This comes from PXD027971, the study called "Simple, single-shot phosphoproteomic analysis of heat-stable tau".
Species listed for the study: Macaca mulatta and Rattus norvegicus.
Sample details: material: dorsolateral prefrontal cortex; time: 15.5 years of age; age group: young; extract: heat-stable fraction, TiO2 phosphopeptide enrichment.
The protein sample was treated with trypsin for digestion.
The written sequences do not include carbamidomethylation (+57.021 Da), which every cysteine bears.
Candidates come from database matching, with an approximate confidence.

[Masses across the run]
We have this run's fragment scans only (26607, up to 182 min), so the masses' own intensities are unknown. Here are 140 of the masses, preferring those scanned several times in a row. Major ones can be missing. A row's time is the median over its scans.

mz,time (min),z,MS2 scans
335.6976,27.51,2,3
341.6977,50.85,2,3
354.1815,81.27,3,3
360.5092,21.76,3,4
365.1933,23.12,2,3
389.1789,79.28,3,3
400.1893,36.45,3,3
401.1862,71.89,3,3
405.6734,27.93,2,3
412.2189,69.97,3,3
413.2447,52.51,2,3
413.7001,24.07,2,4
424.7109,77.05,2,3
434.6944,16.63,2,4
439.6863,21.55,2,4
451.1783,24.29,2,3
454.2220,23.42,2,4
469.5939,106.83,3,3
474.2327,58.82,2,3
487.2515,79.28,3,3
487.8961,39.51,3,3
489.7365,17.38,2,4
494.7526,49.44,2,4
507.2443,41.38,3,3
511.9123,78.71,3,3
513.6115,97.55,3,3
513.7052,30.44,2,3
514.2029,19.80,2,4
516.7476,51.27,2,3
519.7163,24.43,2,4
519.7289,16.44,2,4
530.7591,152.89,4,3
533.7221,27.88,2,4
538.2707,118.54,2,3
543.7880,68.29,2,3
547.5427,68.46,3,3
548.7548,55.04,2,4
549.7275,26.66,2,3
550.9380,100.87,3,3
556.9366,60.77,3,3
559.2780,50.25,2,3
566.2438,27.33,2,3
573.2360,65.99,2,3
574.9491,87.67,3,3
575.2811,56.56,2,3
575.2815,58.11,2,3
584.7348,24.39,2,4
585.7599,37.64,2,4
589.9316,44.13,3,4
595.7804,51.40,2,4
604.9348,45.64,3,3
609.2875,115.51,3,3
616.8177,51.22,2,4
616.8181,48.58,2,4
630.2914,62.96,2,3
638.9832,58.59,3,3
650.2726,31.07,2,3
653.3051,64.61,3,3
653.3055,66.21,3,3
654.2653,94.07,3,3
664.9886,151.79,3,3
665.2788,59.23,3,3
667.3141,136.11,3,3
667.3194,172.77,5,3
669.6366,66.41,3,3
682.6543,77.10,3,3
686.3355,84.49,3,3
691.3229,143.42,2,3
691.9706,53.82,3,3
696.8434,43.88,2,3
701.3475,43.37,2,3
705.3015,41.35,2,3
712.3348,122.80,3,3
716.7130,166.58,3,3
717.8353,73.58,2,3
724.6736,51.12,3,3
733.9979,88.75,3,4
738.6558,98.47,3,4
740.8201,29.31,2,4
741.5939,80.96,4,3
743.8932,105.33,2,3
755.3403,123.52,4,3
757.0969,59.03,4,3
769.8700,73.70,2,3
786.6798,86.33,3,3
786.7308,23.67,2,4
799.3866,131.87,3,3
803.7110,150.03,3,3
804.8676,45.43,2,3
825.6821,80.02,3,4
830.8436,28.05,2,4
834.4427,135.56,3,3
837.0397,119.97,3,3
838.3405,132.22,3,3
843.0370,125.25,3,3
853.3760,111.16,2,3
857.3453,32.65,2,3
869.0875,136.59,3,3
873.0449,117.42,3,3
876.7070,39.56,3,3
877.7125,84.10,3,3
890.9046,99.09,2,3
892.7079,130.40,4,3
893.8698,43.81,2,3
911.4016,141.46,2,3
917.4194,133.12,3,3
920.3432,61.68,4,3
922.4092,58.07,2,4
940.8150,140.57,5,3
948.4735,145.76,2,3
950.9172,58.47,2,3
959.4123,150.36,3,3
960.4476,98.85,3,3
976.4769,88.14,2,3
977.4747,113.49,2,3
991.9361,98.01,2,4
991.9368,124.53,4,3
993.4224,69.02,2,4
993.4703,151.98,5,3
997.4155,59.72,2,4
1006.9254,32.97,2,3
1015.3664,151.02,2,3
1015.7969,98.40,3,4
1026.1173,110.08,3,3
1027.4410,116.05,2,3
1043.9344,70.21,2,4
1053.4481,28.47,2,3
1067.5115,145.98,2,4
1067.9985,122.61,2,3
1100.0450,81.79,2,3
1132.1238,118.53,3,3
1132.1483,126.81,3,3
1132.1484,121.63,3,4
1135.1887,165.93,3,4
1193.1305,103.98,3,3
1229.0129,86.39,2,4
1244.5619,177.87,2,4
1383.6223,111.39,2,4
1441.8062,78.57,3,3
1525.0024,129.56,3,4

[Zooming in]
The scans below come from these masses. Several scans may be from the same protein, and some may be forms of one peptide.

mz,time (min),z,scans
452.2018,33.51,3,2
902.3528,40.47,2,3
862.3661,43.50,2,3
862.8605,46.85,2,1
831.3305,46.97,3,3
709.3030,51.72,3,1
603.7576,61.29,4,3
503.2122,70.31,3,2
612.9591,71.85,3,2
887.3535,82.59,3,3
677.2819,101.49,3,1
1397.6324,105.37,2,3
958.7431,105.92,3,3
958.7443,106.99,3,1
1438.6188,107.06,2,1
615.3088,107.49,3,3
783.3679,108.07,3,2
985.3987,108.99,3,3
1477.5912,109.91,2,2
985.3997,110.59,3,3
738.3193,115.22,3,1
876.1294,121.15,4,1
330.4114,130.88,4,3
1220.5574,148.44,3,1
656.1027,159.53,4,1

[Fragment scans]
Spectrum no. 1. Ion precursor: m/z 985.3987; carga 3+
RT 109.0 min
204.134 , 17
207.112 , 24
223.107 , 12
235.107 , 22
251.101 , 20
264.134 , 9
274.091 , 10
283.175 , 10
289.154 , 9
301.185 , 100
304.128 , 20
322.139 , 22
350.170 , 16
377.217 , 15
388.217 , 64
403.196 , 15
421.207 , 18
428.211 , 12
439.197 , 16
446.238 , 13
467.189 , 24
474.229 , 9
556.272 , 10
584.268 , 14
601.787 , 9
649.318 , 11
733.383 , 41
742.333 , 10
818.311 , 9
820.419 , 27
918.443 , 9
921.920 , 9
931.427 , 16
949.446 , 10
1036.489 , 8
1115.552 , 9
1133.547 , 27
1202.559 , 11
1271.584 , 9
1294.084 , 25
Suggested sequence: AYSYVASS[+79.9663]SPPLS[+79.9663]PSS[+79.9663]PSESPTFSPGK (confidence 0.50); AYSYVASSSPPLS[+79.9663]PS[+79.9663]S[+79.9663]PSESPTFSPGK (confidence 0.30); AYSYVASS[+79.9663]SPPLSPS[+79.9663]S[+79.9663]PSESPTFSPGK (confidence 0.05)
The site of the modification is ambiguous.
Source protein: Bassoon presynaptic cytomatrix protein (BSN, F7G7A7)
Interpreted peaks (top candidate): 204.13 (y2), 207.11 (a2), 223.11 (int YS-CO), 235.11 (b2), 251.10 (int YS), 283.18 (y3-H2O), 301.19 (y3), 304.13 (b3-H2O), 322.14 (b3), 350.17 (int SYV), 388.22 (y4), 421.21 (int SYVA), 467.19 (b4-H2O), 556.27 (a5), 584.27 (b5), 601.79 (y12-H3PO4 2+), 733.38 (y7), 742.33 (b7), 820.42 (y8), 1036.49 (y10), 1133.55 (y11), 1202.56 (y12-H3PO4)

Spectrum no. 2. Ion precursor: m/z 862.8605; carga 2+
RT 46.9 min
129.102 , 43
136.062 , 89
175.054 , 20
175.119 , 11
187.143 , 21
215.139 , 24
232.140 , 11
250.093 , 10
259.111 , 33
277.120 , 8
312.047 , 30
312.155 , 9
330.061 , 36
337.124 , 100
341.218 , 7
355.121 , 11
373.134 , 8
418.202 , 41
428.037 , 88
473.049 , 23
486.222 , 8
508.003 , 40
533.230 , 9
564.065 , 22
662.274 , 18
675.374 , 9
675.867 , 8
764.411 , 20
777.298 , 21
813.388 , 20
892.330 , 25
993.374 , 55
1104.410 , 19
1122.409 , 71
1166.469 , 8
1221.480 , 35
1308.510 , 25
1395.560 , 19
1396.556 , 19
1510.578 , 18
Suggested sequence: ITDSSVQ[+0.9840]TDDEDGEGR (confidence 0.99)
Source protein: Bassoon presynaptic cytomatrix protein (BSN, F7G7A7)
Interpreted peaks: 175.12 (y1), 187.14 (a2), 215.14 (b2), 232.14 (y2), 312.16 (b3-H2O), 418.20 (y4), 486.22 (b5-H2O), 533.23 (y5), 662.27 (y6), 777.30 (y7), 892.33 (y8), 993.37 (y9), 1104.41 (y10-H2O), 1122.41 (y10), 1221.48 (y11), 1308.51 (y12), 1395.56 (y13), 1396.56 (y13 13C), 1510.58 (y14)

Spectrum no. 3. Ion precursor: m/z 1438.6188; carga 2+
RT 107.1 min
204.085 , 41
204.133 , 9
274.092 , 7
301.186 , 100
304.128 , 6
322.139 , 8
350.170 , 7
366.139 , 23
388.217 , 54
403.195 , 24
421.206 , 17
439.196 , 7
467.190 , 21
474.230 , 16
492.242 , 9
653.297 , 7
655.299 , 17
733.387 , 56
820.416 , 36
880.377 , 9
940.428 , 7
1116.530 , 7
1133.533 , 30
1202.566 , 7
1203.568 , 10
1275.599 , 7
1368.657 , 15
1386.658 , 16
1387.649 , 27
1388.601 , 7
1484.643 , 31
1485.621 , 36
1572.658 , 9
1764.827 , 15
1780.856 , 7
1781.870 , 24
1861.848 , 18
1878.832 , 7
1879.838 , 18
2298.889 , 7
Suggested sequence: AYSYVASSS[+79.9663]PPLSPSS[+79.9663]PSESPTFSPGK with an M+2 precursor (confidence 0.45); AYSYVASS[+79.9663]SPPLSPSS[+79.9663]PSESPTFSPGK with an M+2 precursor (confidence 0.15); AYSYVAS[+79.9663]SSPPLSPSS[+79.9663]PSESPTFSPGK with an M+2 precursor (confidence 0.15); anything else (confidence 0.25)
The site of the modification is ambiguous.
Source protein: Bassoon presynaptic cytomatrix protein (BSN, F7G7A7), if the peptide is right
Interpreted peaks (top candidate): 204.13 (y2), 301.19 (y3), 304.13 (b3-H2O), 322.14 (b3), 350.17 (int SYV), 388.22 (y4), 421.21 (int SYVA), 467.19 (b4-H2O), 655.30 (b6), 733.39 (y7), 820.42 (y8), 1116.53 (y11-NH3), 1133.53 (y11), 1202.57 (y12-H3PO4), 1203.57 (y12-H3PO4 13C), 1386.66 (y14-H3PO4), 1388.60 (p-H3PO4 2+), 1484.64 (y14), 1780.86 (y18-H3PO4), 1781.87 (y18-H3PO4 13C), 1878.83 (y18), 1879.84 (y18 13C)

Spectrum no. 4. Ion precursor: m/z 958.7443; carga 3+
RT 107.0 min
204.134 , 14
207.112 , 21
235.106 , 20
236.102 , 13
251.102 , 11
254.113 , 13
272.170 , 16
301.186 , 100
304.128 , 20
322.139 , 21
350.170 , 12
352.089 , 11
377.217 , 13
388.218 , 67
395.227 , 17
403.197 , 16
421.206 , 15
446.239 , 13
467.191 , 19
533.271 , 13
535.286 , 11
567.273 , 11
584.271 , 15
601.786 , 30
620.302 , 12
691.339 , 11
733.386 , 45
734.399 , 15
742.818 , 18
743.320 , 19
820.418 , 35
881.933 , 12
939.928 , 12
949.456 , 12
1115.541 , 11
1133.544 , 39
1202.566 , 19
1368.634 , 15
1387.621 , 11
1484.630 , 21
Suggested sequence: AYSYVASSS[+79.9663]PPLSPSS[+79.9663]PSESPTFSPGK (confidence 0.60); AYSYVAS[+79.9663]SSPPLSPSS[+79.9663]PSESPTFSPGK (confidence 0.20); AYSYVASS[+79.9663]SPPLSPSS[+79.9663]PSESPTFSPGK (confidence 0.15)
The site of the modification is ambiguous.
Source protein: Bassoon presynaptic cytomatrix protein (BSN, F7G7A7)
Interpreted peaks (top candidate): 204.13 (y2), 207.11 (a2), 235.11 (b2), 251.10 (int YS), 301.19 (y3), 304.13 (b3-H2O), 322.14 (b3), 350.17 (int SYV), 352.09 (int SS[+79.9663]P), 388.22 (y4), 395.23 (int PPLS), 421.21 (int SYVA), 467.19 (b4-H2O), 535.29 (y5), 567.27 (y11 2+), 584.27 (b5), 601.79 (y12-H3PO4 2+), 733.39 (y7), 742.82 (y14 2+), 743.32 (y14 2+ 13C), 820.42 (y8), 939.93 (y18 2+), 949.46 (y9), 1115.54 (y11-H2O), 1133.54 (y11), 1202.57 (y12-H3PO4), 1484.63 (y14)

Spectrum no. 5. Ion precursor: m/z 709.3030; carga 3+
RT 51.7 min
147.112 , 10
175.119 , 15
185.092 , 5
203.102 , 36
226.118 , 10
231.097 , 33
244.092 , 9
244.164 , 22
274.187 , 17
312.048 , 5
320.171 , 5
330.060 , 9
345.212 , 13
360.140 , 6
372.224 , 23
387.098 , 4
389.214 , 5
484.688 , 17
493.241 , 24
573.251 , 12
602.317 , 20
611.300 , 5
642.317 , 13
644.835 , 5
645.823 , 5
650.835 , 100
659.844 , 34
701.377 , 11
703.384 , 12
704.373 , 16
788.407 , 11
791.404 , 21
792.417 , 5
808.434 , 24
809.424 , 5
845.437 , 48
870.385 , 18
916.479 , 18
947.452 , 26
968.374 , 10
Suggested sequence: TEENVSDGS[+79.9663]PNAGSVEQTPK (confidence 0.90); TEENVS[+79.9663]DGSPNAGSVEQTPK (confidence 0.10)
The site of the modification is ambiguous.
Source protein: Cyclin-dependent kinase inhibitor 1B (CDKN1B, A0A1D5RC88)
Interpreted peaks (top candidate): 147.11 (y1), 203.10 (a2), 231.10 (b2), 244.16 (y2), 345.21 (y3), 360.14 (b3), 573.25 (b5), 602.32 (y5), 701.38 (y6), 788.41 (y7), 845.44 (y8), 916.48 (y9)

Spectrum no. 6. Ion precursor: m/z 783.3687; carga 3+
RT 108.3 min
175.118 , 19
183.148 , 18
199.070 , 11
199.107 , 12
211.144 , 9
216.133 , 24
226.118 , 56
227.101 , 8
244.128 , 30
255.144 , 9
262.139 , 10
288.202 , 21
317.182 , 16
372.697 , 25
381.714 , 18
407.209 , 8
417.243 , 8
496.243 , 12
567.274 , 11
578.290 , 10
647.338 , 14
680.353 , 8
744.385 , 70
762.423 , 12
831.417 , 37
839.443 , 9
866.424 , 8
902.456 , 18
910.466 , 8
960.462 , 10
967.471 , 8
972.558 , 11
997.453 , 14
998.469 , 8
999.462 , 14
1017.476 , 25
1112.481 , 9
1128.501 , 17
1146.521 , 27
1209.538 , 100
Suggested sequence: SKTPPSNLS[+79.9663]PIEDASPTEELR (confidence 0.90); SKTPPS[+79.9663]NLSPIEDASPTEELR (confidence 0.10)
The site of the modification is ambiguous.
Source protein: Bassoon presynaptic cytomatrix protein (BSN, F7G7A7)
Interpreted peaks (top candidate): 175.12 (y1), 183.15 (int PI-CO), 199.11 (b2-NH3), 211.14 (int PI), 216.13 (b2), 288.20 (y2), 317.18 (b3), 372.70 (y6 2+), 407.21 (y7-H2O 2+), 417.24 (y3), 647.34 (y5), 744.39 (y6), 831.42 (y7), 902.46 (y8), 967.47 (y18-H3PO4 2+), 999.46 (y9-H2O), 1017.48 (y9), 1128.50 (y10-H2O), 1146.52 (y10)

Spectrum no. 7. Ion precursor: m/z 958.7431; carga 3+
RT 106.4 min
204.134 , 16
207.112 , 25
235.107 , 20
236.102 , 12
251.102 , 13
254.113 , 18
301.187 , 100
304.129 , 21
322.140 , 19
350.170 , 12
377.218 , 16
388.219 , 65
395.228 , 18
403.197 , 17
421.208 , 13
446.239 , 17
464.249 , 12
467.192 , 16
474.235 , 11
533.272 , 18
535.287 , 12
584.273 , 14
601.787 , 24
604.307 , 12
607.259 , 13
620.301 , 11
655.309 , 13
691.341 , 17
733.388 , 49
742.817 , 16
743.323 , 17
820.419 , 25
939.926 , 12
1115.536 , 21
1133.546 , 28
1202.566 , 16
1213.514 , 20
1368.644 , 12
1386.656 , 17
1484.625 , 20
Suggested sequence: AYSYVASSS[+79.9663]PPLSPSSPS[+79.9663]ESPTFSPGK (confidence 0.45); AYSYVASSS[+79.9663]PPLSPSS[+79.9663]PSESPTFSPGK (confidence 0.15); AYSYVASS[+79.9663]SPPLSPSSPS[+79.9663]ESPTFSPGK (confidence 0.10); AYSYVAS[+79.9663]SSPPLSPSSPS[+79.9663]ESPTFSPGK (confidence 0.10); anything else (confidence 0.20)
The site of the modification is ambiguous.
Source protein: Bassoon presynaptic cytomatrix protein (BSN, F7G7A7), if the peptide is right
Interpreted peaks (top candidate): 204.13 (y2), 207.11 (a2), 235.11 (b2), 251.10 (int YS), 301.19 (y3), 304.13 (b3-H2O), 322.14 (b3), 350.17 (int SYV), 388.22 (y4), 395.23 (int PPLS), 421.21 (int SYVA), 467.19 (b4-H2O), 535.29 (y5), 584.27 (b5), 601.79 (y12-H3PO4 2+), 607.26 (y11 2+), 655.31 (b6), 733.39 (y7), 742.82 (y14 2+), 743.32 (y14 2+ 13C), 820.42 (y8), 939.93 (y18 2+), 1115.54 (y11-H3PO4), 1202.57 (y12-H3PO4), 1213.51 (y11), 1386.66 (y14-H3PO4), 1484.63 (y14)

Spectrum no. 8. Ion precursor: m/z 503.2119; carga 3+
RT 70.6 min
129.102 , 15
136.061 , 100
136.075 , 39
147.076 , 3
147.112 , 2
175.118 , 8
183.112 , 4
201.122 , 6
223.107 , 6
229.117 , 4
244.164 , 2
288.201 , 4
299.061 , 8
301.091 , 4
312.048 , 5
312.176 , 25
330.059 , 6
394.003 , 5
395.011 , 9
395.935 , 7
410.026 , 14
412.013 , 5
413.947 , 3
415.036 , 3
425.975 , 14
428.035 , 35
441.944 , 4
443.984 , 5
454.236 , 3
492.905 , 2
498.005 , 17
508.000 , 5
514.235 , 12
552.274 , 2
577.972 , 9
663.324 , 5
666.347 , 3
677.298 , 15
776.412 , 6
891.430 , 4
Suggested sequence: YSS[+79.9663]VSNIYSDHR (confidence 0.35); YSSVS[+79.9663]NIYSDHR (confidence 0.25); YS[+79.9663]SVSNIYSDHR (confidence 0.25); anything else (confidence 0.15)
The site of the modification is ambiguous.
Source protein: Bassoon presynaptic cytomatrix protein (BSN, F7G7A7)
Interpreted peaks (top candidate): 136.08 (Imm-Y), 175.12 (y1), 223.11 (a2), 312.18 (y2), 514.24 (y4), 677.30 (y5)

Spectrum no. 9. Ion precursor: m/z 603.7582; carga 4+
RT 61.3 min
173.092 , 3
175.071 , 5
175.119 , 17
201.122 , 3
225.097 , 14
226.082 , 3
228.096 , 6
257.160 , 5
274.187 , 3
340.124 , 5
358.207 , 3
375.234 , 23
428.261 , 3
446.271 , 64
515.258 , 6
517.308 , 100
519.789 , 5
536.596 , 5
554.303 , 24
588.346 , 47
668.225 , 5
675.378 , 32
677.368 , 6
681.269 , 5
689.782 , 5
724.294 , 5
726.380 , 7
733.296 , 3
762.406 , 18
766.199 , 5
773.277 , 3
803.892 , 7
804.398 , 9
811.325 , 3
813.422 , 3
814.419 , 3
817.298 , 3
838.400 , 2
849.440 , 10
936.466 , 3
Suggested sequence: HSDS[+79.9663]GSDSKHDATASSSSAAATVR (confidence 0.60); HSDSGS[+79.9663]DSKHDATASSSSAAATVR (confidence 0.30); HSDSGSDSKHDAT[+79.9663]ASSSSAAATVR (confidence 0.05)
The site of the modification is ambiguous.
Source protein: Bassoon presynaptic cytomatrix protein (BSN, F7G7A7)
Interpreted peaks (top candidate): 173.09 (int AT), 175.07 (int SS), 175.12 (y1), 201.12 (int TV), 225.10 (b2), 257.16 (y2-NH3), 274.19 (y2), 340.12 (b3), 358.21 (y3-NH3), 375.23 (y3), 428.26 (y4-H2O), 446.27 (y4), 517.31 (y5), 588.35 (y6), 668.23 (b7-H3PO4), 675.38 (y7), 689.78 (b14-H3PO4 2+), 733.30 (b15-H3PO4 2+), 762.41 (y8), 766.20 (b7), 773.28 (b15-H2O 2+), 817.30 (b16-NH3 2+), 849.44 (y9), 936.47 (y10)

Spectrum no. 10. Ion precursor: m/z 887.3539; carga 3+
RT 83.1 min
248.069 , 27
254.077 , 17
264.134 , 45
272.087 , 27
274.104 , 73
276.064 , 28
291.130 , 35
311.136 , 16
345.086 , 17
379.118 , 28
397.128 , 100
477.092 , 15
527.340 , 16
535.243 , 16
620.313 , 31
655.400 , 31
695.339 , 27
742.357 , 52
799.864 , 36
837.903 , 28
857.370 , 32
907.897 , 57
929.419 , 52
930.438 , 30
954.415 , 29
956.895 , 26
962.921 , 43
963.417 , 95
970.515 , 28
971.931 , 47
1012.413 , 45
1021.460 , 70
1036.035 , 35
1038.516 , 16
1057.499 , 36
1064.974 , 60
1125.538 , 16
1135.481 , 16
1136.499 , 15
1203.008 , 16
Suggested sequence: SADCSVQTDDEDS[+79.9663]AEWEQPVRR (confidence 0.99)
Source protein: Bassoon presynaptic cytomatrix protein (BSN, F7G7A7)
Interpreted peaks: 248.07 (int CS), 274.10 (b3), 276.06 (int DC), 527.34 (y4), 620.31 (y10-H3PO4 2+), 655.40 (y5), 742.36 (y12-H3PO4 2+), 799.86 (y13-H3PO4 2+), 857.37 (y14-H3PO4 2+), 907.90 (y15-H3PO4 2+), 956.90 (y15 2+), 970.52 (y7), 971.93 (y16-H3PO4 2+), 1012.41 (y16-NH3 2+), 1021.46 (y17-H3PO4 2+), 1064.97 (y18-H3PO4 2+)

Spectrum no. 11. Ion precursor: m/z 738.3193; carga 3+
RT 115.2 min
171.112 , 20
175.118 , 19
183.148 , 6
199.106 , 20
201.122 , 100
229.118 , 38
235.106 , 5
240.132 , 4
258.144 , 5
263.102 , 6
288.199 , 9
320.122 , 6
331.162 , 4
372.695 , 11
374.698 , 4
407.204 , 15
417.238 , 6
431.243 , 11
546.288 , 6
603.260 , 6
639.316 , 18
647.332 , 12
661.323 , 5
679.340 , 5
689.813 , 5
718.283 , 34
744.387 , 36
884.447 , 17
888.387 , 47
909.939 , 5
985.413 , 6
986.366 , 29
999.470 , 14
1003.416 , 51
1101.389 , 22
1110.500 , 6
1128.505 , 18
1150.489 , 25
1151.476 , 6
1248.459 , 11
Compared with scan 6, this peptide measures about 135.15 Da lighter. The peaks in common include that scan's y1, y2, y3, y5, y6 and y6 2+.
Suggested sequence: TPPSNLS[+79.9663]PIEDAS[+79.9663]PTEELR (confidence 0.85); TPPS[+79.9663]NLSPIEDAS[+79.9663]PTEELR (confidence 0.15)
The site of the modification is ambiguous.
Source protein: Bassoon presynaptic cytomatrix protein (BSN, F7G7A7) (or a close relative)
Interpreted peaks (top candidate): 171.11 (a2), 175.12 (y1), 199.11 (b2), 288.20 (y2), 372.70 (y6 2+), 407.20 (y7-H3PO4 2+), 417.24 (y3), 546.29 (y4), 647.33 (y5), 679.34 (b7-H3PO4), 744.39 (y6), 884.45 (y8-H3PO4), 999.47 (y9-H3PO4), 1128.51 (y10-H3PO4)

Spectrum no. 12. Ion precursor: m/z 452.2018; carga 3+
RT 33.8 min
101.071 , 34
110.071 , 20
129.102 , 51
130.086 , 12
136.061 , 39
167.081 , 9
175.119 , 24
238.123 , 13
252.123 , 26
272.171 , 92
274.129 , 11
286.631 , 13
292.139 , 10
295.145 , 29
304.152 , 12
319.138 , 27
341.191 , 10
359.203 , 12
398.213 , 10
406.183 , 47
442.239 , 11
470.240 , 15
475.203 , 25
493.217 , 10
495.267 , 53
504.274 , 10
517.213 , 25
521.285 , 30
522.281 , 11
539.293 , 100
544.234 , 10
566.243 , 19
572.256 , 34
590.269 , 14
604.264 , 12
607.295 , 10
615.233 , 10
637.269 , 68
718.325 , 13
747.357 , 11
Suggested sequence: GPHGGPSQPTS[+79.9663]PR (confidence 0.80); GPHGGPSQPT[+79.9663]SPR (confidence 0.20)
The site of the modification is ambiguous.
Source protein: Bassoon presynaptic cytomatrix protein (BSN, F7G7A7)
Interpreted peaks (top candidate): 101.07 (Imm-Q), 110.07 (Imm-H), 175.12 (y1), 252.12 (b6 2+), 272.17 (y2), 274.13 (b3-H2O), 286.63 (b7-H2O 2+), 292.14 (b3), 319.14 (y5 2+), 341.19 (y3-H3PO4), 406.18 (b5), 442.24 (y4-H3PO4), 539.29 (y5-H3PO4), 572.26 (b7-H2O), 590.27 (b7), 637.27 (y5), 718.33 (b8)

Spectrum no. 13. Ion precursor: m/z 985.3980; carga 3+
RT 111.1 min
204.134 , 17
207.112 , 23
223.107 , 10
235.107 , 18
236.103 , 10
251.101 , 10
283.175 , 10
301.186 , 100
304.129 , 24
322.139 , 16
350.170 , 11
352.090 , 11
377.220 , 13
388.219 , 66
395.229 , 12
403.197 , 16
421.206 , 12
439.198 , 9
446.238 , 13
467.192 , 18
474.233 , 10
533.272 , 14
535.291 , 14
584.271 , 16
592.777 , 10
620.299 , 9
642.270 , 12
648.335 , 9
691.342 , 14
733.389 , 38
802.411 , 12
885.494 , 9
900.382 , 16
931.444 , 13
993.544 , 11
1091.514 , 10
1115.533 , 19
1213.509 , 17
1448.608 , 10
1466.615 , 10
Suggested sequence: AYSYVASS[+79.9663]SPPLSPSS[+79.9663]PSES[+79.9663]PTFSPGK (confidence 0.20); AYSYVASSS[+79.9663]PPLSPS[+79.9663]SPSES[+79.9663]PTFSPGK (confidence 0.15); AYSYVASSSPPLS[+79.9663]PS[+79.9663]SPSES[+79.9663]PTFSPGK (confidence 0.15); AYSYVASS[+79.9663]SPPLS[+79.9663]PSSPSES[+79.9663]PTFSPGK (confidence 0.15); anything else (confidence 0.35)
The site of the modification is ambiguous.
Source protein: Bassoon presynaptic cytomatrix protein (BSN, F7G7A7), if the peptide is right
Interpreted peaks (top candidate): 204.13 (y2), 207.11 (a2), 223.11 (int YS-CO), 235.11 (b2), 251.10 (int YS), 283.18 (y3-H2O), 301.19 (y3), 304.13 (b3-H2O), 322.14 (b3), 350.17 (int SYV), 352.09 (int S[+79.9663]SP), 388.22 (y4), 395.23 (int SPPL), 421.21 (int SYVA), 467.19 (b4-H2O), 535.29 (y5), 584.27 (b5), 733.39 (y7), 802.41 (y8-H3PO4), 900.38 (y8), 931.44 (y9-H3PO4), 1115.53 (y11-H3PO4), 1213.51 (y11), 1466.62 (y14-H3PO4)

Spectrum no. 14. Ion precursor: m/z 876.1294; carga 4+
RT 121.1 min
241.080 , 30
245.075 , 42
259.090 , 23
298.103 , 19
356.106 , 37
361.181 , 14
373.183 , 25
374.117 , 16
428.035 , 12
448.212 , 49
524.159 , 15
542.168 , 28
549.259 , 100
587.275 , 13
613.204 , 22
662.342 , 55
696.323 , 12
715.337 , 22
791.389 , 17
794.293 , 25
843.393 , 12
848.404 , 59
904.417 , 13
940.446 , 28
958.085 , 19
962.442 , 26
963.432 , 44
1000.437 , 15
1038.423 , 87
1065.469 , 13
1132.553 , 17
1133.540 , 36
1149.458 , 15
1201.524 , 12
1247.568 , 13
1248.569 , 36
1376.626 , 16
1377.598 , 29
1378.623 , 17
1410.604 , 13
Suggested sequence: no reliable match

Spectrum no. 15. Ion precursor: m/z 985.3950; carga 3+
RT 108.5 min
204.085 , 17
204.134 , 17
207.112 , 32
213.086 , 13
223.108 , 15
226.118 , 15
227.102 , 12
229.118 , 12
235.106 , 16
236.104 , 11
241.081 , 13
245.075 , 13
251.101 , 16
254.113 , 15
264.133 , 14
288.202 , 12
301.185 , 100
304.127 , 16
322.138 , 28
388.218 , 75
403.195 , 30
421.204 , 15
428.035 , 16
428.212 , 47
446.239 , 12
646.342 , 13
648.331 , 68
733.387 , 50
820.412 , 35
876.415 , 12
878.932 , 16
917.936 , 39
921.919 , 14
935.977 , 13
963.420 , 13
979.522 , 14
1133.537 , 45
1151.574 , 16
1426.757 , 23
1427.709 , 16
Suggested sequence: AYSYVAS[+79.9663]SS[+79.9663]PPLS[+79.9663]PSSPSESPTFSPGK (confidence 0.15); AYSYVAS[+79.9663]SS[+79.9663]PPLSPSS[+79.9663]PSESPTFSPGK (confidence 0.15); AYSYVASS[+79.9663]S[+79.9663]PPLS[+79.9663]PSSPSESPTFSPGK (confidence 0.15); AYSYVASS[+79.9663]S[+79.9663]PPLSPSS[+79.9663]PSESPTFSPGK (confidence 0.15); anything else (confidence 0.40)
The site of the modification is ambiguous.
Source protein: Bassoon presynaptic cytomatrix protein (BSN, F7G7A7), if the peptide is right
Interpreted peaks (top candidate): 204.13 (y2), 207.11 (a2), 223.11 (int YS-CO), 235.11 (b2), 251.10 (int YS), 301.19 (y3), 304.13 (b3-H2O), 322.14 (b3), 388.22 (y4), 421.20 (int SYVA), 733.39 (y7), 820.41 (y8), 1133.54 (y11)

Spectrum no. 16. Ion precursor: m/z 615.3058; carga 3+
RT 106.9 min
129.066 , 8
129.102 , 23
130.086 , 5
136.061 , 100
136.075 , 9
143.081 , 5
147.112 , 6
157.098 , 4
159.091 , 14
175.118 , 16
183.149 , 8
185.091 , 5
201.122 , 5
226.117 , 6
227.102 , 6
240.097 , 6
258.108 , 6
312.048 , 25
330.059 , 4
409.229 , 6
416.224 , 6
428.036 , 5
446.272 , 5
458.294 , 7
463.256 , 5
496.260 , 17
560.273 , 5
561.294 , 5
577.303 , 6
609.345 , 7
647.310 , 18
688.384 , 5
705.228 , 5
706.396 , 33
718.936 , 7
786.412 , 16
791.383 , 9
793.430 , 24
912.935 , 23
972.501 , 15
Suggested sequence: SPQVLYS[+79.9663]PVSPLSPHR (confidence 0.80); SPQVLY[+79.9663]SPVSPLSPHR (confidence 0.05); anything else (confidence 0.15)
The site of the modification is ambiguous.
Source protein: Bassoon presynaptic cytomatrix protein (BSN, F7G7A7)
Interpreted peaks (top candidate): 136.08 (Imm-Y), 157.10 (a2), 175.12 (y1), 185.09 (b2), 409.23 (y3), 496.26 (y4), 609.35 (y5), 688.38 (y6-H2O), 706.40 (y6), 786.41 (b15-H3PO4 2+), 793.43 (y7)

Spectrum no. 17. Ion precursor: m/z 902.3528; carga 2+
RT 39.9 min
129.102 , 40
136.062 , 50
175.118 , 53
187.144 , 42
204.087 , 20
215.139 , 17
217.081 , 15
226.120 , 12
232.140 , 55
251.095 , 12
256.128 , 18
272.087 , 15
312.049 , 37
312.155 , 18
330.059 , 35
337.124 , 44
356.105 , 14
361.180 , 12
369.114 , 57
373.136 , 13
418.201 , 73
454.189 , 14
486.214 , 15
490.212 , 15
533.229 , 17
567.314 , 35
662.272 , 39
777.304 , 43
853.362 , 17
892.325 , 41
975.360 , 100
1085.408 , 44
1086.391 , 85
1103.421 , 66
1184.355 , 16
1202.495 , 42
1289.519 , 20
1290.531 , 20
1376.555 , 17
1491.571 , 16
Compared with scan 2, this peptide measures about 78.98 Da heavier. Recurring here: scan 2's b2, y1, y2, y4, y5, y6, y7 and y8.
Suggested sequence: ITDSSVQT[+79.9663]DDEDGEGR (confidence 0.99)
Source protein: Bassoon presynaptic cytomatrix protein (BSN, F7G7A7)
Interpreted peaks: 175.12 (y1), 187.14 (a2), 215.14 (b2), 217.08 (int TD), 232.14 (y2), 312.16 (b3-H2O), 361.18 (y3), 418.20 (y4), 486.21 (b5-H2O), 533.23 (y5), 662.27 (y6), 777.30 (y7), 853.36 (p-H3PO4 2+), 892.33 (y8), 975.36 (y9-H3PO4), 1103.42 (y10-H3PO4), 1202.50 (y11-H3PO4), 1289.52 (y12-H3PO4), 1290.53 (y12-H3PO4 13C), 1376.56 (y13-H3PO4), 1491.57 (y14-H3PO4)

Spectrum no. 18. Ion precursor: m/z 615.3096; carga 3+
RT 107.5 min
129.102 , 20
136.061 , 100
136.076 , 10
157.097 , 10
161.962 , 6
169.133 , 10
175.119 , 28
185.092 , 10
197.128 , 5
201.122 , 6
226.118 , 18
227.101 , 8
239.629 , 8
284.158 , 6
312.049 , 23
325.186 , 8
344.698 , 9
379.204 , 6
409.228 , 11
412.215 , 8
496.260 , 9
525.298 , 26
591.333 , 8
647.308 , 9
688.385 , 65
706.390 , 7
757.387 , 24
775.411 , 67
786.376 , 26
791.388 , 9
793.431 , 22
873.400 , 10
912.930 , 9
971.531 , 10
Suggested sequence: SPQVLYSPVSPLS[+79.9663]PHR (confidence 0.99)
Source protein: Bassoon presynaptic cytomatrix protein (BSN, F7G7A7)
Interpreted peaks: 136.08 (Imm-Y), 157.10 (a2), 169.13 (int PV-CO), 175.12 (y1), 185.09 (b2), 197.13 (int PV), 226.12 (int PQ), 239.63 (y4-H3PO4 2+), 284.16 (int SPV), 325.19 (int PQV), 344.70 (y6-H3PO4 2+), 409.23 (y3), 412.22 (b4), 525.30 (b5), 591.33 (y5-H3PO4), 688.39 (y6-H3PO4), 757.39 (b7-H2O), 775.41 (b7), 786.38 (y6), 873.40 (y7), 971.53 (b9)

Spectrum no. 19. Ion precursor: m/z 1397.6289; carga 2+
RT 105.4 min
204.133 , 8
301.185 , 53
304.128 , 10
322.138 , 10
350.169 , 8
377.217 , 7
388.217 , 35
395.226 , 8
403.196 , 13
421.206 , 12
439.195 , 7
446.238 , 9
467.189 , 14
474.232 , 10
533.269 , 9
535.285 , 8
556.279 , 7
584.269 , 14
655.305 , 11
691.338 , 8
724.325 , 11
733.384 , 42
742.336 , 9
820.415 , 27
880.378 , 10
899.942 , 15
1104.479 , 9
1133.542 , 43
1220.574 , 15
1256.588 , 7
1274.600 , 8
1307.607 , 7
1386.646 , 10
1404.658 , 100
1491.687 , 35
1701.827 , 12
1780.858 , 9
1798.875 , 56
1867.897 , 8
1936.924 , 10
Suggested sequence: AYSYVASSS[+79.9663]PPLSPSSPSESPTFSPGK (confidence 0.90); AYSYVASS[+79.9663]SPPLSPSSPSESPTFSPGK (confidence 0.10)
The site of the modification is ambiguous.
Source protein: Bassoon presynaptic cytomatrix protein (BSN, F7G7A7)
Interpreted peaks (top candidate): 204.13 (y2), 301.19 (y3), 304.13 (b3-H2O), 322.14 (b3), 350.17 (int SYV), 388.22 (y4), 395.23 (int PPLS), 421.21 (int SYVA), 467.19 (b4-H2O), 535.29 (y5), 584.27 (b5), 655.31 (b6), 724.33 (b7-H2O), 733.38 (y7), 742.34 (b7), 820.42 (y8), 899.94 (y18 2+), 1133.54 (y11), 1220.57 (y12), 1307.61 (y13), 1386.65 (y14-H2O), 1404.66 (y14), 1491.69 (y15), 1701.83 (y17), 1780.86 (y18-H2O), 1798.88 (y18), 1867.90 (y19-H3PO4)

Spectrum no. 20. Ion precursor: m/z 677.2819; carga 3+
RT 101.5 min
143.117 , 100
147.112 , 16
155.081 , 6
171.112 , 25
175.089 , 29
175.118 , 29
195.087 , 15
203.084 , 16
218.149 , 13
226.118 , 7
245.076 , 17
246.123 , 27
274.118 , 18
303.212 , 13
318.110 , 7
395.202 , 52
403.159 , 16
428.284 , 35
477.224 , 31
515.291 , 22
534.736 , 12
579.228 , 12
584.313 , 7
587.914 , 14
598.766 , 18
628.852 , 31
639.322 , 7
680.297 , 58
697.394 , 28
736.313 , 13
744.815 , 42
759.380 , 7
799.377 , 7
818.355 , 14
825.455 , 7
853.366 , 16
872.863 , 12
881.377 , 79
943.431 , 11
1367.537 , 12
Suggested sequence: GLGS[+79.9663]FEYQDTADRDYGR (confidence 0.99)
Source protein: Bassoon presynaptic cytomatrix protein (BSN, F7G7A7)
Interpreted peaks: 143.12 (a2), 171.11 (b2), 175.12 (y1), 395.20 (y3), 477.22 (y8 2+), 534.74 (y9 2+), 598.77 (y10 2+), 680.30 (y11 2+), 744.82 (y12 2+), 818.36 (y13 2+), 881.38 (y15-H3PO4 2+)

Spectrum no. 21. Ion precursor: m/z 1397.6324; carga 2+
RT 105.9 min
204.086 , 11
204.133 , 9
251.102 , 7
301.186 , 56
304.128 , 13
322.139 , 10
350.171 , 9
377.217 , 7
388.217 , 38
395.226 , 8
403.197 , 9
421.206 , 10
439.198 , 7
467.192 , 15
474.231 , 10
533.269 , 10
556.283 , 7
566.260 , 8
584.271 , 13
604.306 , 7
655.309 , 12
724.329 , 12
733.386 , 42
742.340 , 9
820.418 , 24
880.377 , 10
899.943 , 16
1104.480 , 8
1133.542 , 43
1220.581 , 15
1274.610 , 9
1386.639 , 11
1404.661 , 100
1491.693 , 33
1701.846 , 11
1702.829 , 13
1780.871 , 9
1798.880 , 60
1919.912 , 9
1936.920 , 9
The same precursor as scan 19. The peaks in common include scan 19's y7, y8, y11, y12, y14, y15, y18 and y18 2+.
Suggested sequence: AYSYVASSS[+79.9663]PPLSPSSPSESPTFSPGK (confidence 0.80); AYSYVASS[+79.9663]SPPLSPSSPSESPTFSPGK (confidence 0.15)
The site of the modification is ambiguous.
Source protein: Bassoon presynaptic cytomatrix protein (BSN, F7G7A7)
Interpreted peaks (top candidate): 204.13 (y2), 251.10 (int YS), 301.19 (y3), 304.13 (b3-H2O), 322.14 (b3), 350.17 (int SYV), 388.22 (y4), 395.23 (int PPLS), 421.21 (int SYVA), 467.19 (b4-H2O), 566.26 (b5-H2O), 584.27 (b5), 655.31 (b6), 724.33 (b7-H2O), 733.39 (y7), 742.34 (b7), 820.42 (y8), 899.94 (y18 2+), 1133.54 (y11), 1220.58 (y12), 1386.64 (y14-H2O), 1404.66 (y14), 1491.69 (y15), 1780.87 (y18-H2O), 1798.88 (y18)

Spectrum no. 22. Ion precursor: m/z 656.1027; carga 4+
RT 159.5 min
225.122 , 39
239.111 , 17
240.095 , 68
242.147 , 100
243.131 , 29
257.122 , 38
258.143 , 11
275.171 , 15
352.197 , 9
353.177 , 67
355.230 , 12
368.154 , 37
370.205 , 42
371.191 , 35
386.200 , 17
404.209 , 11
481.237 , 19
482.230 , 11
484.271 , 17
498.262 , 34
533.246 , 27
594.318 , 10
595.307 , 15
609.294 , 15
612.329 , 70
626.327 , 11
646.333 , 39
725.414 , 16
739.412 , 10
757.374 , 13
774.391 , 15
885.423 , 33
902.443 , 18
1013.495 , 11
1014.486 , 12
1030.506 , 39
Suggested sequence: LQLEQIQQLQQQLQQQLEEQK (confidence 0.99)
Source protein: Bassoon presynaptic cytomatrix protein (BSN, F7G7A7)
Interpreted peaks: 225.12 (b2-NH3), 242.15 (b2), 243.13 (int LE), 257.12 (int QQ), 258.14 (y2-NH3), 275.17 (y2), 353.18 (int QLE-H2O), 355.23 (b3), 370.21 (int QIQ), 371.19 (int QLE), 386.20 (y3-H2O), 404.21 (y3), 484.27 (b4), 498.26 (int QIQQ), 533.25 (y4), 594.32 (b5-H2O), 595.31 (b5-NH3), 612.33 (b5), 646.33 (y5), 725.41 (b6), 774.39 (y6), 885.42 (y7-NH3), 902.44 (y7), 1030.51 (y8)

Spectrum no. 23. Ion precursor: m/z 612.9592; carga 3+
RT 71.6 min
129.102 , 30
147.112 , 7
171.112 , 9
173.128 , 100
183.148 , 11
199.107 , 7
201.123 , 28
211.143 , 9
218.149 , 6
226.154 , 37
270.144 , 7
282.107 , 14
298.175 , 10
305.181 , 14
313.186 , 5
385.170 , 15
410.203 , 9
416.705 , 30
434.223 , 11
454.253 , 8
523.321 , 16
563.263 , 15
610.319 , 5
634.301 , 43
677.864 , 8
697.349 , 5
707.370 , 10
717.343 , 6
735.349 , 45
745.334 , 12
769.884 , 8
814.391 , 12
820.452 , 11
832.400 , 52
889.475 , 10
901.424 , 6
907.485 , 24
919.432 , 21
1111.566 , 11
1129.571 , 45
Suggested sequence: SLS[+79.9663]DPKPLSPTAEESAK (confidence 0.98)
Source protein: Bassoon presynaptic cytomatrix protein (BSN, F7G7A7)
Interpreted peaks: 129.10 (y1-H2O), 147.11 (y1), 171.11 (int PT-CO), 173.13 (a2), 183.15 (int PL-CO), 199.11 (int PT), 201.12 (b2), 211.14 (int PL), 218.15 (y2), 226.15 (int PK), 270.14 (b3-H3PO4), 298.18 (int PLS), 305.18 (y3), 385.17 (b4-H3PO4), 416.71 (y8 2+), 434.22 (y4), 523.32 (int PKPLS), 563.26 (y5), 610.32 (b6-H3PO4), 634.30 (y6), 677.86 (y13 2+), 707.37 (b7-H3PO4), 717.34 (y7-H2O), 735.35 (y7), 769.88 (y15-H3PO4 2+), 814.39 (y8-H2O), 820.45 (b8-H3PO4), 832.40 (y8), 907.49 (b9-H3PO4), 919.43 (y9), 1111.57 (y11-H2O), 1129.57 (y11)

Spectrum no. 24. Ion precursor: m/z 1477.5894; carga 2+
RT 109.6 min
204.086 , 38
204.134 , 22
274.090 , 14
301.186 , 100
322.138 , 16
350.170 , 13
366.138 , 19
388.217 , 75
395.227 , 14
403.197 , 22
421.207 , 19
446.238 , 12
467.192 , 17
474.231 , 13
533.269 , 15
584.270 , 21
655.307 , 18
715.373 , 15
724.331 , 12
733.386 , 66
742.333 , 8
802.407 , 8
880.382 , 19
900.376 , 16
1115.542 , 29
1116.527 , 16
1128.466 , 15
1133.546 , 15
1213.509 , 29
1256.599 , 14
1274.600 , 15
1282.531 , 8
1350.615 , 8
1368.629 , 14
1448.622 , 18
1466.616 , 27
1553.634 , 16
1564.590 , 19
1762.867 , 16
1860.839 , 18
Relative to scan 19, the neutral mass is about 159.92 Da heavier. Shared peaks include scan 19's b3, b5, b6, b7, y2, y3, y4 and y7. Moved by the same mass: that scan's y14 to 1564.59.
Suggested sequence: AYSYVASS[+79.9663]SPPLSPSS[+79.9663]PSES[+79.9663]PTFSPGK (confidence 0.85); AYSYVASSS[+79.9663]PPLSPS[+79.9663]SPSES[+79.9663]PTFSPGK (confidence 0.10)
The site of the modification is ambiguous.
Source protein: Bassoon presynaptic cytomatrix protein (BSN, F7G7A7)
Interpreted peaks (top candidate): 204.13 (y2), 301.19 (y3), 322.14 (b3), 350.17 (int SYV), 388.22 (y4), 395.23 (int SPPL), 421.21 (int SYVA), 467.19 (b4-H2O), 584.27 (b5), 655.31 (b6), 715.37 (y7-H2O), 724.33 (b7-H2O), 733.39 (y7), 742.33 (b7), 802.41 (y8-H3PO4), 900.38 (y8), 1115.54 (y11-H3PO4), 1213.51 (y11), 1282.53 (y12-H3PO4), 1466.62 (y14-H3PO4), 1553.63 (y15-H3PO4), 1564.59 (y14), 1860.84 (y18-H3PO4)

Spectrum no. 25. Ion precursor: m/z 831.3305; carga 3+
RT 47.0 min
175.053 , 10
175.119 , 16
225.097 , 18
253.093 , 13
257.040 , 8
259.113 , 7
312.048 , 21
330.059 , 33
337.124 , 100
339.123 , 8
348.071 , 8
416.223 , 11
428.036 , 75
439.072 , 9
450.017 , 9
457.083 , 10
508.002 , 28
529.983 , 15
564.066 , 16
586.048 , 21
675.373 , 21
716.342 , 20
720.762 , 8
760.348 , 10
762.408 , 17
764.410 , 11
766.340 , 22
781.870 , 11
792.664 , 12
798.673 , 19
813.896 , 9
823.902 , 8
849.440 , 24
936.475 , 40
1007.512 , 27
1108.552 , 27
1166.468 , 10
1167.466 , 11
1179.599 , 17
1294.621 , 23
Suggested sequence: HSDS[+79.9663]GS[+79.9663]DSKHDATASSSSAAATVR (confidence 0.70); HS[+79.9663]DSGS[+79.9663]DSKHDATASSSSAAATVR (confidence 0.05); HS[+79.9663]DS[+79.9663]GSDSKHDATASSSSAAATVR (confidence 0.05); HSDS[+79.9663]GSDS[+79.9663]KHDATASSSSAAATVR (confidence 0.05)
The site of the modification is ambiguous.
Source protein: Bassoon presynaptic cytomatrix protein (BSN, F7G7A7)
Interpreted peaks (top candidate): 175.12 (y1), 225.10 (b2), 416.22 (y9-H2O 2+), 675.37 (y7), 716.34 (y15 2+), 762.41 (y8), 798.67 (p-H3PO4 3+), 823.90 (y17 2+), 849.44 (y9), 936.48 (y10), 1007.51 (y11), 1108.55 (y12), 1179.60 (y13), 1294.62 (y14)

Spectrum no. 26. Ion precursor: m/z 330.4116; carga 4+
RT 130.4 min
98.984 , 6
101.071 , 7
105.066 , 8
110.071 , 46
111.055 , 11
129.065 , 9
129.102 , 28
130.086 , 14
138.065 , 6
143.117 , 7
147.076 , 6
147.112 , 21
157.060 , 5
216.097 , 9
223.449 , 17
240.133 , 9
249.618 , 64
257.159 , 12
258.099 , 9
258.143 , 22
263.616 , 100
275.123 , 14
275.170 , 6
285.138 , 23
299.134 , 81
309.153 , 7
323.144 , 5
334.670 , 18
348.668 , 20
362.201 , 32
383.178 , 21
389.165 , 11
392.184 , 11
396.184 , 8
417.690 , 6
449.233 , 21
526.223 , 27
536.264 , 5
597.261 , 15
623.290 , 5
Suggested sequence: HHGGHAVSSSSQK (confidence 0.99)
Source protein: Bassoon presynaptic cytomatrix protein (BSN, F7G7A7)
Interpreted peaks: 101.07 (Imm-Q), 110.07 (Imm-H), 129.10 (y1-H2O), 130.09 (y1-NH3), 138.07 (b2 2+), 147.11 (y1), 216.10 (int SQ), 257.16 (y2-H2O), 258.14 (y2-NH3), 263.62 (b5 2+), 275.12 (b2), 275.17 (y2), 299.13 (b6 2+), 323.14 (int GGHA), 348.67 (b7 2+), 362.20 (y3), 383.18 (b8-H2O 2+), 389.17 (b4), 392.18 (b8 2+), 449.23 (y4), 526.22 (b5), 536.26 (y5), 597.26 (b6), 623.29 (y6)

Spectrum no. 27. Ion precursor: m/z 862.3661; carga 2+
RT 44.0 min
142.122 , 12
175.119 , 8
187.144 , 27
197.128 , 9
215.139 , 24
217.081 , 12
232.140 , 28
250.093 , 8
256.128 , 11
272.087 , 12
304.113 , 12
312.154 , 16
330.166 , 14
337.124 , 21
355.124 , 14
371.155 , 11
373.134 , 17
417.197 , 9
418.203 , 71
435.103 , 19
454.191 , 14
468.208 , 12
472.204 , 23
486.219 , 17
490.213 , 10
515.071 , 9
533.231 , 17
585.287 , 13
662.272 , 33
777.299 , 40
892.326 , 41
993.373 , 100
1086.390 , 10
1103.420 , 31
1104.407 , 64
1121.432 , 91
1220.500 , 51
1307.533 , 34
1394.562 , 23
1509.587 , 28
Relative to scan 2, this peptide measures about 0.99 Da lighter. The peaks in common include scan 2's y1, y2, y4, y5, y6, y7, y8 and y9. Shifted by that mass: that scan's y10 to 1121.43, y11 to 1220.50, y12 to 1307.53, y13 to 1394.56, y14 to 1509.59.
Suggested sequence: ITDSSVQTDDEDGEGR (confidence 0.99)
Source protein: Bassoon presynaptic cytomatrix protein (BSN, F7G7A7)
Interpreted peaks: 175.12 (y1), 187.14 (a2), 197.13 (b2-H2O), 215.14 (b2), 217.08 (int TD), 232.14 (y2), 304.11 (int TDS), 312.15 (b3-H2O), 330.17 (b3), 417.20 (b4), 418.20 (y4), 486.22 (b5-H2O), 533.23 (y5), 585.29 (b6-H2O), 662.27 (y6), 777.30 (y7), 892.33 (y8), 993.37 (y9), 1103.42 (y10-H2O), 1104.41 (y10-NH3), 1121.43 (y10), 1220.50 (y11), 1307.53 (y12), 1394.56 (y13), 1509.59 (y14)

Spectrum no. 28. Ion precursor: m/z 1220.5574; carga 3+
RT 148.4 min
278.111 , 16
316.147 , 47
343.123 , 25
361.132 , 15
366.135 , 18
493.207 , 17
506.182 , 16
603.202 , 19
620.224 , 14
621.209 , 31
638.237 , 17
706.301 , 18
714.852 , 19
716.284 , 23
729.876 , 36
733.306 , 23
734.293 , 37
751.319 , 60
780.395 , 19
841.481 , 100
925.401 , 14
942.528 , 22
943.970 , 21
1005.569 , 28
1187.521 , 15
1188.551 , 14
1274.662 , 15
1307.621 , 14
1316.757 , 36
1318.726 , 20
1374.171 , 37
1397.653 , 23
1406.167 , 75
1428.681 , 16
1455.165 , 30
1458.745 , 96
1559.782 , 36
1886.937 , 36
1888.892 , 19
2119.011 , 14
Suggested sequence: SGSEYNLPTFM[+15.9949]SLYS[+79.9663]PTETPSGSSTTPSSGRPLK (confidence 0.75); SGSEYNLPTFM[+15.9949]S[+79.9663]LYSPTETPSGSSTTPSSGRPLK (confidence 0.10)
The site of the modification is ambiguous.
Source protein: Bassoon presynaptic cytomatrix protein (BSN, F7G7A7)
Interpreted peaks (top candidate): 278.11 (int YN), 343.12 (b4-H2O), 361.13 (b4), 493.21 (int PTFM[+15.9949]), 506.18 (b5-H2O), 620.22 (b6-H2O), 621.21 (b6-NH3), 638.24 (b6), 729.88 (y15 2+), 733.31 (b7-H2O), 734.29 (b7-NH3), 751.32 (b7), 780.40 (y16 2+), 841.48 (y8), 942.53 (y9), 943.97 (y19 2+), 1274.66 (y13), 1406.17 (y27-H3PO4 2+), 1455.17 (y27 2+), 1458.75 (y15), 1559.78 (y16), 1886.94 (y19), 2119.01 (y21-H3PO4)

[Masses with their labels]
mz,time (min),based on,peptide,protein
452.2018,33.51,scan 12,GPHGGPSQPTS[+79.9663]PR (site uncertain),BSN
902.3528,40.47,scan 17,ITDSSVQT[+79.9663]DDEDGEGR,BSN
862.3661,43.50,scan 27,ITDSSVQTDDEDGEGR,BSN
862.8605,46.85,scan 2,ITDSSVQ[+0.9840]TDDEDGEGR,BSN
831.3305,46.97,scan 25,HSDS[+79.9663]GS[+79.9663]DSKHDATASSSSAAATVR (site uncertain),BSN
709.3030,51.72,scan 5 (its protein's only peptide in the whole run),TEENVSDGS[+79.9663]PNAGSVEQTPK (site uncertain),CDKN1B (rests on one peptide)
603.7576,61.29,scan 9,HSDS[+79.9663]GSDSKHDATASSSSAAATVR (site uncertain),BSN
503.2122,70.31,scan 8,YSS[+79.9663]VSNIYSDHR (site uncertain),BSN
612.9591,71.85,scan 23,SLS[+79.9663]DPKPLSPTAEESAK,BSN
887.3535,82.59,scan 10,SADCSVQTDDEDS[+79.9663]AEWEQPVRR,BSN
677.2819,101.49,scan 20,GLGS[+79.9663]FEYQDTADRDYGR,BSN
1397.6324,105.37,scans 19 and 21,AYSYVASSS[+79.9663]PPLSPSSPSESPTFSPGK (site uncertain),BSN
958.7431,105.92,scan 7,AYSYVASSS[+79.9663]PPLSPSSPS[+79.9663]ESPTFSPGK (only a guess),"BSN, if the peptide is right"
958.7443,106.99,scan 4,AYSYVASSS[+79.9663]PPLSPSS[+79.9663]PSESPTFSPGK (site uncertain),BSN
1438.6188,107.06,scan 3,AYSYVASSS[+79.9663]PPLSPSS[+79.9663]PSESPTFSPGK with an M+2 precursor (only a guess),"BSN, if the peptide is right"
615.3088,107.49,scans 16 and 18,SPQVLYSPVSPLS[+79.9663]PHR,BSN
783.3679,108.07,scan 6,SKTPPSNLS[+79.9663]PIEDASPTEELR (site uncertain),BSN
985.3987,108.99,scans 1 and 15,AYSYVASS[+79.9663]SPPLS[+79.9663]PSS[+79.9663]PSESPTFSPGK (site uncertain),BSN
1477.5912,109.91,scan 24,AYSYVASS[+79.9663]SPPLSPSS[+79.9663]PSES[+79.9663]PTFSPGK (site uncertain),BSN
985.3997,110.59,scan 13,AYSYVASS[+79.9663]SPPLSPSS[+79.9663]PSES[+79.9663]PTFSPGK (only a guess),"BSN, if the peptide is right"
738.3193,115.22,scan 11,TPPSNLS[+79.9663]PIEDAS[+79.9663]PTEELR (site uncertain),BSN (or a close relative)
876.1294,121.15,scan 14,unknown,-
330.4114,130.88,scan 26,HHGGHAVSSSSQK,BSN
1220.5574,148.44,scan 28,SGSEYNLPTFM[+15.9949]SLYS[+79.9663]PTETPSGSSTTPSSGRPLK (site uncertain),BSN
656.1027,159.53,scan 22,LQLEQIQQLQQQLQQQLEEQK,BSN

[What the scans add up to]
- Scans 1, 2, 4, 6, 8, 9, 10, 11, 12, 16, 17, 18, 19, 20, 21, 22, 23, 24, 25, 26, 27 and 28: 14 peptides of Bassoon presynaptic cytomatrix protein (BSN, F7G7A7). These scans cover residues 870-890, 929-962, 990-1019, 1249-1275, 1843-1854, 2232-2252, 2362-2377, 2389-2410, 2418-2441, 2572-2587, 2631-2647 and 3380-3392 of its 3722 residues. 1 of the peptides could also come from a close relative. Scans 3, 7, 13 and 15 may belong here too.